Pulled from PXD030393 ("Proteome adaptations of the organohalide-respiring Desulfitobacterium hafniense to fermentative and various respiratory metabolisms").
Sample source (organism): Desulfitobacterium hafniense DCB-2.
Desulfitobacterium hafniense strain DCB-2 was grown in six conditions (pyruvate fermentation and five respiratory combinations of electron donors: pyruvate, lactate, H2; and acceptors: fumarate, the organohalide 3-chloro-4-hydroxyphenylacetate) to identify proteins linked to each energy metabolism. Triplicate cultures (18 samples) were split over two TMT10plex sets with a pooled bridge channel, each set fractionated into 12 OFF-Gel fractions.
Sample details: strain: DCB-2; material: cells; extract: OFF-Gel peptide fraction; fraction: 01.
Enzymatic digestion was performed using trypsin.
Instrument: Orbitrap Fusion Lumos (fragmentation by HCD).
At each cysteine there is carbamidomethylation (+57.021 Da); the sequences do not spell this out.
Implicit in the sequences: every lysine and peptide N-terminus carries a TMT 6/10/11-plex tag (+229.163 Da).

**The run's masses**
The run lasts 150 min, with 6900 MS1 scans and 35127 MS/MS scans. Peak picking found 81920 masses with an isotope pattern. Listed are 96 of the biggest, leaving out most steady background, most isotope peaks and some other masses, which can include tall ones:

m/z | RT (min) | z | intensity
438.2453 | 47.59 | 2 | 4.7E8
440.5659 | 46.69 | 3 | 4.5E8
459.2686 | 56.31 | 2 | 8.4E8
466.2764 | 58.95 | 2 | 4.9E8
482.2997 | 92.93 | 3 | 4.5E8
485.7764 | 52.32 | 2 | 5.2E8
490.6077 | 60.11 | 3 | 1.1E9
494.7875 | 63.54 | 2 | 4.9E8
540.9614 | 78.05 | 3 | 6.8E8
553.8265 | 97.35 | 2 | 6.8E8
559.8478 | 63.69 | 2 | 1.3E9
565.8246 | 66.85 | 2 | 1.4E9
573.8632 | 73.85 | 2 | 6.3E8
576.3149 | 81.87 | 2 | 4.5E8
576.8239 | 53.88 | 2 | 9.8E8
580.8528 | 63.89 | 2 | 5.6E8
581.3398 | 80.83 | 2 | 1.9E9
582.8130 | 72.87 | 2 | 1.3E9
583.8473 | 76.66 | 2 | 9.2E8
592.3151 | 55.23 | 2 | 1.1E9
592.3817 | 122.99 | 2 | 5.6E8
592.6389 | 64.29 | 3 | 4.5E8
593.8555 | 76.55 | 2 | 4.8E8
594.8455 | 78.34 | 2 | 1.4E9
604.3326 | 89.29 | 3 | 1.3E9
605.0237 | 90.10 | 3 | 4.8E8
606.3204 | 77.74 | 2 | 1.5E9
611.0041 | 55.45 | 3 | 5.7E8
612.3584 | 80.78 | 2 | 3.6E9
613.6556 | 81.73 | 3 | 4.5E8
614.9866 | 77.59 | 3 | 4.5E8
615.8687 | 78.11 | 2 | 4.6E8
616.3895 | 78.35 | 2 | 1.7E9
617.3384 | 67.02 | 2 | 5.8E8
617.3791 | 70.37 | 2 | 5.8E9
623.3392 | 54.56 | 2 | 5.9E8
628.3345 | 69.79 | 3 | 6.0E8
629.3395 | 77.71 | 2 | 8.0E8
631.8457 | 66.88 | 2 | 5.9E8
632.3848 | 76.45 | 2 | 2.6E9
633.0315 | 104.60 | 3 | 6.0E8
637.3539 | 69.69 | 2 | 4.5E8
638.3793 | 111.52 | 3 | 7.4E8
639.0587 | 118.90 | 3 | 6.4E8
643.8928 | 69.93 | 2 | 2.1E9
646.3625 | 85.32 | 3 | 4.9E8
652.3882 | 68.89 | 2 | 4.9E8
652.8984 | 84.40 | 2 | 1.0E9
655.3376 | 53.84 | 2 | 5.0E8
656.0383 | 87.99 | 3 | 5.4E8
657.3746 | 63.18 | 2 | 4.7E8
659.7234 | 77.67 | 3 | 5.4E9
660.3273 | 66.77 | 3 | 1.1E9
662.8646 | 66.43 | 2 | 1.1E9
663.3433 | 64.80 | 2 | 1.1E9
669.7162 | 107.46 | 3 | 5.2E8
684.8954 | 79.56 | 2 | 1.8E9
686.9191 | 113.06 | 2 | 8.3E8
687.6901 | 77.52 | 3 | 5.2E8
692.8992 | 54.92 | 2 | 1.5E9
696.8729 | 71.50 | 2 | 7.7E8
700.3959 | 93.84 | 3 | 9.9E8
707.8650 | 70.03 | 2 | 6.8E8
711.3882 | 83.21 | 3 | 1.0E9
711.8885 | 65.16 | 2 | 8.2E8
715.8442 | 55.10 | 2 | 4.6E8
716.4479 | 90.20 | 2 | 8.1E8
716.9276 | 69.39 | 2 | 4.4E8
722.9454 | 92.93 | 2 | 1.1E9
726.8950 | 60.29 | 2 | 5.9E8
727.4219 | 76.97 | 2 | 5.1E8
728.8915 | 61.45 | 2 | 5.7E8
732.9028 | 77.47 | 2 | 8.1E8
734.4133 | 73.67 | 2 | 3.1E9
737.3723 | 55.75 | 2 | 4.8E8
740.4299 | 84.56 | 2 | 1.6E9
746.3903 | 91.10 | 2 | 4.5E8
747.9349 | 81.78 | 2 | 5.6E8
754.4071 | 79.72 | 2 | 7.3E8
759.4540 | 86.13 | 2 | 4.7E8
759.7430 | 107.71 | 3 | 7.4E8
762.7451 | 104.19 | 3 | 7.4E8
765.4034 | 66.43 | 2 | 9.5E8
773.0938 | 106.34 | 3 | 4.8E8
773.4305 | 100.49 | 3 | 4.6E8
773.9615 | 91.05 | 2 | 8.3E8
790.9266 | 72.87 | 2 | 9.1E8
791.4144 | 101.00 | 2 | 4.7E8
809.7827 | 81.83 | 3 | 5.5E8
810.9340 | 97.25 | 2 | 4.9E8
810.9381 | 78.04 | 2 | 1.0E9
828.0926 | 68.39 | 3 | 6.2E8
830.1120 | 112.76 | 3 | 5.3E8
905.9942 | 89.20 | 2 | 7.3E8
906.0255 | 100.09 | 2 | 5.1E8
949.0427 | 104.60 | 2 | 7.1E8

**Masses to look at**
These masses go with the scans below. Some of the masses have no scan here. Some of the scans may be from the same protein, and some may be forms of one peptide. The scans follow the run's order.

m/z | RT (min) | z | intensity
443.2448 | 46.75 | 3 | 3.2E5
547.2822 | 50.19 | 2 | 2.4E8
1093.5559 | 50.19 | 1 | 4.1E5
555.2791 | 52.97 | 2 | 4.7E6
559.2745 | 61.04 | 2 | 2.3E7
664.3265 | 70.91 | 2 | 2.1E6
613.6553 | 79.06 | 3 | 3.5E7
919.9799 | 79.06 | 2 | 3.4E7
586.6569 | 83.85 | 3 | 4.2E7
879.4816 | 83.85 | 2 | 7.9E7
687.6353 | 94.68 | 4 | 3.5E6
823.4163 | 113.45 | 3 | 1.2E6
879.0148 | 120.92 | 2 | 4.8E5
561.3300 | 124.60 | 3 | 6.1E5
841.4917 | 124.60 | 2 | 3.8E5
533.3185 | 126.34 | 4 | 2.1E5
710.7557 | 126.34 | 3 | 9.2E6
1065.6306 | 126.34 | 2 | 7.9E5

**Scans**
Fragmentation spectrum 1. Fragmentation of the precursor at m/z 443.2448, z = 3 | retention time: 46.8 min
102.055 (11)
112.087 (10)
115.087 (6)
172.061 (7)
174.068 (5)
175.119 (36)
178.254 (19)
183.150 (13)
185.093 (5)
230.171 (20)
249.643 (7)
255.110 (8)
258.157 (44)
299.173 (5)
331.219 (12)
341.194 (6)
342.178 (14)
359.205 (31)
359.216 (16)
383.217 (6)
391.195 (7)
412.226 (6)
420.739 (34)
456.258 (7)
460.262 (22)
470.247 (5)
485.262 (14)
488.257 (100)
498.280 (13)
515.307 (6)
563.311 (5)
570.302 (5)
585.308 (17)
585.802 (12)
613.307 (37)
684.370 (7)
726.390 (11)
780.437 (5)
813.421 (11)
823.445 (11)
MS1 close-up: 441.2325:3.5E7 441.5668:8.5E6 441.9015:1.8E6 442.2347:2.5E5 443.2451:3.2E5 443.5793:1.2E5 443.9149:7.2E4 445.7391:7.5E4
Rank 1: EEPIDRPSR 99%
From: Uncharacterized protein (Dhaf_2898, B8FYJ8)
Assigned peaks:
ion	m/z
y1	175.12
y3	359.21
y4	515.31
y4 2+	258.16
y7 2+	420.74
b1	359.22
b2	488.26
b3	585.31
b5	813.42
b6 2+	485.26
y3-H2O	341.19
y3-NH3	342.18
y4-NH3	498.28
y4-NH3 2+	249.64
y5-NH3	613.31
y6-NH3	726.39
y7-NH3	823.45
y7-NH3 2+	412.23
b2-H2O	470.25
a1	331.22
a2	460.26
int PS	185.09
immonium E	102.06
immonium R-NH3	112.09
tag ion	230.17

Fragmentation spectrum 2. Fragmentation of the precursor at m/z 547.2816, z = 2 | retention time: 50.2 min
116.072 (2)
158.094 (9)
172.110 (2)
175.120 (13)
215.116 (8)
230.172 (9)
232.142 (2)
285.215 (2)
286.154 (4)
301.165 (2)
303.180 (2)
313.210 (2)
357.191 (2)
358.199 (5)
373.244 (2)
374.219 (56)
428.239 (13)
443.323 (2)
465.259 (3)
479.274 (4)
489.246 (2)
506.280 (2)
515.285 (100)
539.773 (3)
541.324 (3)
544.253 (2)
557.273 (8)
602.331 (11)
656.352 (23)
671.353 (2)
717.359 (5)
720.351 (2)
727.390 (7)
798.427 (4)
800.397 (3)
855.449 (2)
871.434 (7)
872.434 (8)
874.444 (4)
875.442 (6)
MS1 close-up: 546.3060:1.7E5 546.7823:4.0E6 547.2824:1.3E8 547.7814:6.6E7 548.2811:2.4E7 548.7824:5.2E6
Rank 1: M[+15.9949]DIDAAGR 99%
From: Formate--tetrahydrofolate ligase 1 (fhs1, Q251P8)
Assigned peaks:
ion	m/z
y1	175.12
y2	232.14
y3	303.18
y4	374.22
y5	489.25
y6	602.33
y7	717.36
b4	720.35
y1-NH3	158.09
y2-NH3	215.12
y3-NH3	286.15
y4-NH3	357.19
b2-CH4SO	428.24
b3-CH4SO	541.32
b4-CH4SO	656.35
b5-CH4SO	727.39
b6-CH4SO	798.43
b7-CH4SO	855.45
precursor-CH4SO 2+	515.29
tag ion	230.17

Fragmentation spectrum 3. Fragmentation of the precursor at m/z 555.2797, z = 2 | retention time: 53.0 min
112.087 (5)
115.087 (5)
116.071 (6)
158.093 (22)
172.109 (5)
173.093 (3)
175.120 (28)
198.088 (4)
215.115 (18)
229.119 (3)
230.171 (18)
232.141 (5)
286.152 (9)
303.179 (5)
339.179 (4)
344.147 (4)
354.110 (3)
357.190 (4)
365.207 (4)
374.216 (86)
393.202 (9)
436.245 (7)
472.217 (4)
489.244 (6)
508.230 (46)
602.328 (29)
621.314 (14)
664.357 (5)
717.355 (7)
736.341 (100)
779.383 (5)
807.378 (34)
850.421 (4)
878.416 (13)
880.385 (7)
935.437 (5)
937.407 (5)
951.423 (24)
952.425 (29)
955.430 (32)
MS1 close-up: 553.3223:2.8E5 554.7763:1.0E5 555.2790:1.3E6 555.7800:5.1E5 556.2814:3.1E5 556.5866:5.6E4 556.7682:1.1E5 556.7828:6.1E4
Relative to scan 2, the neutral mass is about 16.00 Da heavier. Shared peaks include scan 2's y1, y2, y3, y4, y5, y6 and y7. Moved by the same mass: scan 2's b4 to 736.34.
Rank 1: M[+31.9898]DIDAAGR 90%
From: Formate--tetrahydrofolate ligase 1 (fhs1, Q251P8)
Assigned peaks:
ion	m/z
y1	175.12
y2	232.14
y3	303.18
y4	374.22
y5	489.24
y6	602.33
y7	717.36
b1	393.20
b2	508.23
b3	621.31
b4	736.34
b5	807.38
b6	878.42
b7	935.44
y1-NH3	158.09
y2-NH3	215.12
y3-NH3	286.15
y4-NH3	357.19
y5-NH3	472.22
a1	365.21
a5	779.38
a6	850.42
int DI	229.12
int DID	344.15
immonium R-NH3	112.09
tag ion	230.17

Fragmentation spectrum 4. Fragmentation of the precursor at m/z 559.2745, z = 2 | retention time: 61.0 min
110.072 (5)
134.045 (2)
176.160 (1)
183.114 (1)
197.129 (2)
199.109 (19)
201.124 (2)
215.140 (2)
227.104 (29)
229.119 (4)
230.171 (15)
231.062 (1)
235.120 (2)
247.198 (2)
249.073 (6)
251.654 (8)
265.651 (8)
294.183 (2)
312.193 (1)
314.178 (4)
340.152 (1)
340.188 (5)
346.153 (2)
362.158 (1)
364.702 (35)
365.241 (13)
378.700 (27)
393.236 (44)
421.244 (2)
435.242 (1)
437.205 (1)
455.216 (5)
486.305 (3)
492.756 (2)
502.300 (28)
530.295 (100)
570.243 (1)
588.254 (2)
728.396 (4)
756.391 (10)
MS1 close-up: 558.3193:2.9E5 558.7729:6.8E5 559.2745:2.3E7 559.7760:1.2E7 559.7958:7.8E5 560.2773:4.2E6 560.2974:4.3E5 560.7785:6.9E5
Rank 1: YHPEIDD 99%
From: Phosphopantetheine adenylyltransferase (coaD, B8FTK5)
Assigned peaks:
ion	m/z
y1	134.05
y2	249.07
y3	362.16
y5	588.25
b1	393.24
b2	530.30
b4	756.39
b4 2+	378.70
b5 2+	435.24
b6 2+	492.76
y2-H2O	231.06
y5-H2O	570.24
a1	365.24
a2	502.30
a4	728.40
int PE-CO	199.11
int ID-CO	201.12
int PE	227.10
int ID	229.12
int HP	235.12
int PEI	340.19
int PEID	455.22
immonium H	110.07
tag ion	230.17

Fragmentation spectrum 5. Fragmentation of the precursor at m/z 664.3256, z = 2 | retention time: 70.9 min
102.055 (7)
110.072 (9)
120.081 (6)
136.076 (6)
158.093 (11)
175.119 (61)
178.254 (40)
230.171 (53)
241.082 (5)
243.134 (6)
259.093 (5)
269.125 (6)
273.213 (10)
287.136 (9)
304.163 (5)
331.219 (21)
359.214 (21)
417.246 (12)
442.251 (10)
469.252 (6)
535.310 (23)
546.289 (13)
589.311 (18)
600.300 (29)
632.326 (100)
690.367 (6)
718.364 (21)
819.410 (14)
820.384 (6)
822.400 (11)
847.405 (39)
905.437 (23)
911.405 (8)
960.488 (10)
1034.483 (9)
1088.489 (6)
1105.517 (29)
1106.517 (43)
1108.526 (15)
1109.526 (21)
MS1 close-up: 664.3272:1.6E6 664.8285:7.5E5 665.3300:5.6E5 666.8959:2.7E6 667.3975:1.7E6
Rank 1: EM[+15.9949]FEELER 99%
From: Uncharacterized protein (Dhaf_2898, B8FYJ8)
Assigned peaks:
ion	m/z
y1	175.12
y2	304.16
y3	417.25
y4	546.29
y6	822.40
b1	359.21
b5	911.41
y1-NH3	158.09
y2-NH3	287.14
y7-CH4SO	905.44
b2-CH4SO	442.25
b4-CH4SO	718.36
b5-CH4SO	847.41
b6-CH4SO	960.49
a1	331.22
precursor-CH4SO 2+	632.33
immonium E	102.06
immonium F	120.08
tag ion	230.17

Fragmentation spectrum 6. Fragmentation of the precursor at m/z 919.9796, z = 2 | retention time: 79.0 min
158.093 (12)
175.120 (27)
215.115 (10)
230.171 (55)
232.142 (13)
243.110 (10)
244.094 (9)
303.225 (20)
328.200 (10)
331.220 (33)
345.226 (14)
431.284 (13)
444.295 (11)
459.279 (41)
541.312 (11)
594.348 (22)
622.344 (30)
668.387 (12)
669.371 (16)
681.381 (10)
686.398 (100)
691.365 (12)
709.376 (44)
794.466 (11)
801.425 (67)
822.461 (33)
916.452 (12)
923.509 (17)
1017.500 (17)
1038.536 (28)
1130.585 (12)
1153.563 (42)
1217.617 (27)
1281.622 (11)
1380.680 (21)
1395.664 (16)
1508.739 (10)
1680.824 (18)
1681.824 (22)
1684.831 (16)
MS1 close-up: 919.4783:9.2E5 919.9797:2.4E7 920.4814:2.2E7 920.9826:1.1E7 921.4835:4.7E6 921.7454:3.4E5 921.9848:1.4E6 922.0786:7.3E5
Rank 1: TQYSLTDDQNVLGR 99%
From: Formate--tetrahydrofolate ligase 1 (fhs1, Q251P8)
Assigned peaks:
ion	m/z
y1	175.12
y2	232.14
y3	345.23
y4	444.30
y6	686.40
y7	801.43
y8	916.45
y9	1017.50
y10	1130.59
y11	1217.62
y12	1380.68
y13	1508.74
b1	331.22
b2	459.28
b3	622.34
b4	709.38
b5	822.46
b6	923.51
b7	1038.54
b8	1153.56
b9	1281.62
b10	1395.66
y1-NH3	158.09
y2-NH3	215.12
y3-NH3	328.20
y5-NH3	541.31
y6-NH3	669.37
b4-H2O	691.37
a1	303.23
a2	431.28
a3	594.35
a4	681.38
a5	794.47
int QN	243.11
int DQ	244.09
tag ion	230.17

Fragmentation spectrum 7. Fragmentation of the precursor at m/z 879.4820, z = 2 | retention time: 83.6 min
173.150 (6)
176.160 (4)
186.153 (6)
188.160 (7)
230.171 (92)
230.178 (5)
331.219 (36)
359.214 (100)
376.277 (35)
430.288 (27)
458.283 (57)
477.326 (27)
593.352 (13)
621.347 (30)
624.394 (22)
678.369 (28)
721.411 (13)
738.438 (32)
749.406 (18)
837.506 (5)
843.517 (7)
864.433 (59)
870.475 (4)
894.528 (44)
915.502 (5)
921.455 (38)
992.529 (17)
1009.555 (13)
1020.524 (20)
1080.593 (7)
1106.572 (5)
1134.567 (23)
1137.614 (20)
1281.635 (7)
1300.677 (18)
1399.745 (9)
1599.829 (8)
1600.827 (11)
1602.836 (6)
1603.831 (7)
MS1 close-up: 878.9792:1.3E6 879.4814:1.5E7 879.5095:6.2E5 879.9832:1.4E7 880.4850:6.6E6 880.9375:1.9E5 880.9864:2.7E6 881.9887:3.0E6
Rank 1: EVYGADGVNFTK 99%
From: Formate--tetrahydrofolate ligase 1 (fhs1, Q251P8)
Assigned peaks:
ion	m/z
y1	376.28
y2	477.33
y3	624.39
y4	738.44
y5	837.51
y6	894.53
y7	1009.56
y8	1080.59
y9	1137.61
y10	1300.68
y11	1399.75
b1	359.21
b2	458.28
b3	621.35
b4	678.37
b5	749.41
b6	864.43
b7	921.46
b8	1020.52
b9	1134.57
b10	1281.64
y4-NH3	721.41
y7-NH3	992.53
a1	331.22
a2	430.29
a3	593.35
a9	1106.57
precursor-H2O 2+	870.48
tag ion	230.17

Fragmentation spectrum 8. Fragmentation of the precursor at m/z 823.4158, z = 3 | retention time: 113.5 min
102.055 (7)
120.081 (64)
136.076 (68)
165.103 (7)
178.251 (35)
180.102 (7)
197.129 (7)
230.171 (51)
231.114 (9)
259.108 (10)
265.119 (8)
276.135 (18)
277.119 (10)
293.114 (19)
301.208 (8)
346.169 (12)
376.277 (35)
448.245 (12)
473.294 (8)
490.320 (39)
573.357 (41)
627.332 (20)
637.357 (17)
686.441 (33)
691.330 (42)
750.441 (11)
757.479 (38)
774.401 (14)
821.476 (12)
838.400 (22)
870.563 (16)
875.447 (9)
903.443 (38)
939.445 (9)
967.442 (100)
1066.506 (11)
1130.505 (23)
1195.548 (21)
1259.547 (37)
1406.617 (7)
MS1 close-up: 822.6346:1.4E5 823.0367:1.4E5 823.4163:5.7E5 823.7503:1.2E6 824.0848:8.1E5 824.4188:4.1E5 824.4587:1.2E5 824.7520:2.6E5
Rank 1: AM[+15.9949]QDFEYEFQLALM[+15.9949]NK 99%
From: Phosphopantetheine adenylyltransferase (coaD, B8FTK5)
Assigned peaks:
ion	m/z
y1	376.28
y2	490.32
y3	637.36
y4	750.44
y5	821.48
b1	301.21
b2	448.25
b4	691.33
b5	838.40
b6	967.44
b7	1130.51
b8	1259.55
b9	1406.62
y2-NH3	473.29
y3-CH4SO	573.36
y4-CH4SO	686.44
y5-CH4SO	757.48
y6-CH4SO	870.56
b4-CH4SO	627.33
b5-CH4SO	774.40
b6-CH4SO	903.44
b7-CH4SO	1066.51
b8-CH4SO	1195.55
a6	939.45
int FE-H2O	259.11
int EY-CO	265.12
int FQ	276.14
int FE	277.12
int EY	293.11
immonium E	102.06
immonium F	120.08
immonium Y	136.08
tag ion	230.17

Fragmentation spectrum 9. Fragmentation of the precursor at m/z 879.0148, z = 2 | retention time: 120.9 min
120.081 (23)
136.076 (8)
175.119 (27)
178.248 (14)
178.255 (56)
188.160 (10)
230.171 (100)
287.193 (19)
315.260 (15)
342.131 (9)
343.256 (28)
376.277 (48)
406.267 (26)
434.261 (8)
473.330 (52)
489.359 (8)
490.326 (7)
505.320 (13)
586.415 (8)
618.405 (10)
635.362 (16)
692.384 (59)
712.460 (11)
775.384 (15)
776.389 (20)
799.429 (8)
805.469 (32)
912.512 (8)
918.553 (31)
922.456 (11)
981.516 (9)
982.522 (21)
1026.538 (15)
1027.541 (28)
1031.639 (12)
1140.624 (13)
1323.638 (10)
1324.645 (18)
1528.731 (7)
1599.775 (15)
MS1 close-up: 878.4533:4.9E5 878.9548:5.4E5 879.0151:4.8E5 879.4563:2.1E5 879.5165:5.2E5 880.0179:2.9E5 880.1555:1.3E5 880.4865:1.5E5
Rank 1: IYEYLDILEK 99%
From: Phage-related protein (Dhaf_4563, B8FWR6)
Assigned peaks:
ion	m/z
y1	376.28
y2	505.32
y3	618.41
b1	343.26
b3	635.36
b6	1026.54
a1	315.26
immonium Y	136.08
tag ion	230.17

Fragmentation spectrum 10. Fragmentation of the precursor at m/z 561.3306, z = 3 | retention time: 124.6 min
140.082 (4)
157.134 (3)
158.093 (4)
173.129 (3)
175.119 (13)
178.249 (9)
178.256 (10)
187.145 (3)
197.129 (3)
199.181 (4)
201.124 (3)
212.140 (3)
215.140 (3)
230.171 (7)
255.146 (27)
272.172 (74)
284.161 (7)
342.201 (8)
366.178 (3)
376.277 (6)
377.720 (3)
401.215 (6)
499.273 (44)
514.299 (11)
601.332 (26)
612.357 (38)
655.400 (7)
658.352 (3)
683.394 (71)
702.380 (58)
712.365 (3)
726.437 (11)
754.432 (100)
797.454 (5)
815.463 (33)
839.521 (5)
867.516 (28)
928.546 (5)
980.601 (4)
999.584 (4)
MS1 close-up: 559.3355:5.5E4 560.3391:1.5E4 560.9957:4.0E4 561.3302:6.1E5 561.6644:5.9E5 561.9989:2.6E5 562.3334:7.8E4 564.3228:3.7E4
Rank 1: PGDLAAILTSLEPR 99%
From: Holliday junction branch migration complex subunit RuvB (ruvB, B8FQV5)
Assigned peaks:
ion	m/z
y1	175.12
y2	272.17
y3	401.22
y4	514.30
y5	601.33
y6	702.38
y7	815.46
y8	928.55
y9	999.58
b3	499.27
b4	612.36
b5	683.39
b6	754.43
b7	867.52
b8	980.60
y1-NH3	158.09
y2-NH3	255.15
y7-H2O	797.45
a5	655.40
a6	726.44
a7	839.52
int SL-CO	173.13
int LT-CO	187.15
int LT-H2O	197.13
int SL	201.12
int LT	215.14
tag ion	230.17

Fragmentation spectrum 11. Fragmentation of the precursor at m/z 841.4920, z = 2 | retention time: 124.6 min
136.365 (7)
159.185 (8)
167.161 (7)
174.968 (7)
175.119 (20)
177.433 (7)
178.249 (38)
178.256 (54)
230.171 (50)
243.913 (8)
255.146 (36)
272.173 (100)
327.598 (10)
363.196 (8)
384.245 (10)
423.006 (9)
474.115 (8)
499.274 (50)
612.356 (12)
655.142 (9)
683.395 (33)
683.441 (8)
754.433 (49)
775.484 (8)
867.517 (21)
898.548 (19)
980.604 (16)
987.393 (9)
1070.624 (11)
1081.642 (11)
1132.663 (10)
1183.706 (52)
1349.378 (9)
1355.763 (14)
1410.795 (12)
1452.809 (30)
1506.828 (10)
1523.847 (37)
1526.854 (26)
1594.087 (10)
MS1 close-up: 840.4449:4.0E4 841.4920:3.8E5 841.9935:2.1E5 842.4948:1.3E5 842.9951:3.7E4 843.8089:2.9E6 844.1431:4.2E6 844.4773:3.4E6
Same neutral mass as scan 10, at another charge and at about the same time. The peaks in common include that scan's b3, b4, b5, b6, b7, b8, y1 and y2.
Rank 1: PGDLAAILTSLEPR 99%
From: Holliday junction branch migration complex subunit RuvB (ruvB, B8FQV5)
Assigned peaks:
ion	m/z
y1	175.12
y2	272.17
y10	1070.62
y11	1183.71
y13	1355.76
b2	384.25
b3	499.27
b4	612.36
b5	683.40
b6	754.43
b7	867.52
b8	980.60
b9	1081.64
b12	1410.80
y2-NH3	255.15
tag ion	230.17

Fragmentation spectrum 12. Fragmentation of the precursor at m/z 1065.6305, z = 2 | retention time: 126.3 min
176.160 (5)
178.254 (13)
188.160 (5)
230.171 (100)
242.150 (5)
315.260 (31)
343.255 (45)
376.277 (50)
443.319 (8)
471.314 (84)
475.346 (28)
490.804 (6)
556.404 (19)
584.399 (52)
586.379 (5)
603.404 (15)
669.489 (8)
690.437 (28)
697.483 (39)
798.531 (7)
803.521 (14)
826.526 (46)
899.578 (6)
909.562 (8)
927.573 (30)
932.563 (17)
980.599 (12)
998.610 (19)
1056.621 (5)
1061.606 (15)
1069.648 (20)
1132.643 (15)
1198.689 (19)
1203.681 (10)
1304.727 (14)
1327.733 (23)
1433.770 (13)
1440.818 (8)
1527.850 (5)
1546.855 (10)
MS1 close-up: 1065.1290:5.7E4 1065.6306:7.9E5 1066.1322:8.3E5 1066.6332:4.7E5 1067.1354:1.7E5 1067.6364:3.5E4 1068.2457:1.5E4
Rank 1: IQLLETAAEELSQVK 99%
From: Phosphopantetheine adenylyltransferase (coaD, B8FTK5)
Assigned peaks:
ion	m/z
y1	376.28
y2	475.35
y3	603.40
y4	690.44
y5	803.52
y6	932.56
y7	1061.61
y8	1132.64
y9	1203.68
y10	1304.73
y11	1433.77
y12	1546.86
b1	343.26
b2	471.31
b3	584.40
b4	697.48
b5	826.53
b6	927.57
b7	998.61
b8	1069.65
b9	1198.69
b10	1327.73
b11	1440.82
b12	1527.85
y3-NH3	586.38
b6-H2O	909.56
b7-H2O	980.60
a1	315.26
a2	443.32
a3	556.40
a4	669.49
a5	798.53
a6	899.58
precursor-H2O 2+	1056.62
int QL	242.15
tag ion	230.17

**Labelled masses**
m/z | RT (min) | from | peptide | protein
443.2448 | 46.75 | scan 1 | EEPIDRPSR | Uncharacterized protein (B8FYJ8)
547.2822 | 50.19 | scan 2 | M[+15.9949]DIDAAGR | fhs1
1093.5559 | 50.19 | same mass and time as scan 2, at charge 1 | M[+15.9949]DIDAAGR | fhs1
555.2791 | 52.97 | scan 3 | M[+31.9898]DIDAAGR | fhs1
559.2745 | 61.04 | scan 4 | YHPEIDD | coaD
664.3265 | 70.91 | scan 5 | EM[+15.9949]FEELER | Uncharacterized protein (B8FYJ8)
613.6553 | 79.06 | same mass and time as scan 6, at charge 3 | TQYSLTDDQNVLGR | fhs1
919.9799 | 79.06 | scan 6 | TQYSLTDDQNVLGR | fhs1
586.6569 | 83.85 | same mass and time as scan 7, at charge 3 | EVYGADGVNFTK | fhs1
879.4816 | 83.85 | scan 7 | EVYGADGVNFTK | fhs1
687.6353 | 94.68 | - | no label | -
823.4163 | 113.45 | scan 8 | AM[+15.9949]QDFEYEFQLALM[+15.9949]NK | coaD
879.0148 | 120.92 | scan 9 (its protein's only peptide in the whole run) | IYEYLDILEK | Phage-related protein (B8FWR6) (rests on one peptide)
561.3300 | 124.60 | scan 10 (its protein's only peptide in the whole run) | PGDLAAILTSLEPR | ruvB (rests on one peptide)
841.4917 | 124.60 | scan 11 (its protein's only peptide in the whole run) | PGDLAAILTSLEPR | ruvB (rests on one peptide)
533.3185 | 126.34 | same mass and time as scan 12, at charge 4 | IQLLETAAEELSQVK | coaD
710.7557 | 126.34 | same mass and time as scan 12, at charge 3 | IQLLETAAEELSQVK | coaD
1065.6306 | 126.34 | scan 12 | IQLLETAAEELSQVK | coaD

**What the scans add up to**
- Scans 1 and 5: 2 peptides of Uncharacterized protein (Dhaf_2898, B8FYJ8). These scans cover residues 61-68 and 74-82 of its 195 residues.
- Scans 2, 3, 6 and 7: 3 peptides of Formate--tetrahydrofolate ligase 1 (fhs1, Q251P8). These scans cover residues 454-465, 489-502 and 544-551 of its 556 residues.
- Scans 4, 8 and 12: 3 peptides of Phosphopantetheine adenylyltransferase (coaD, B8FTK5). These scans cover residues 51-65, 91-106 and 157-163 of its 163 residues.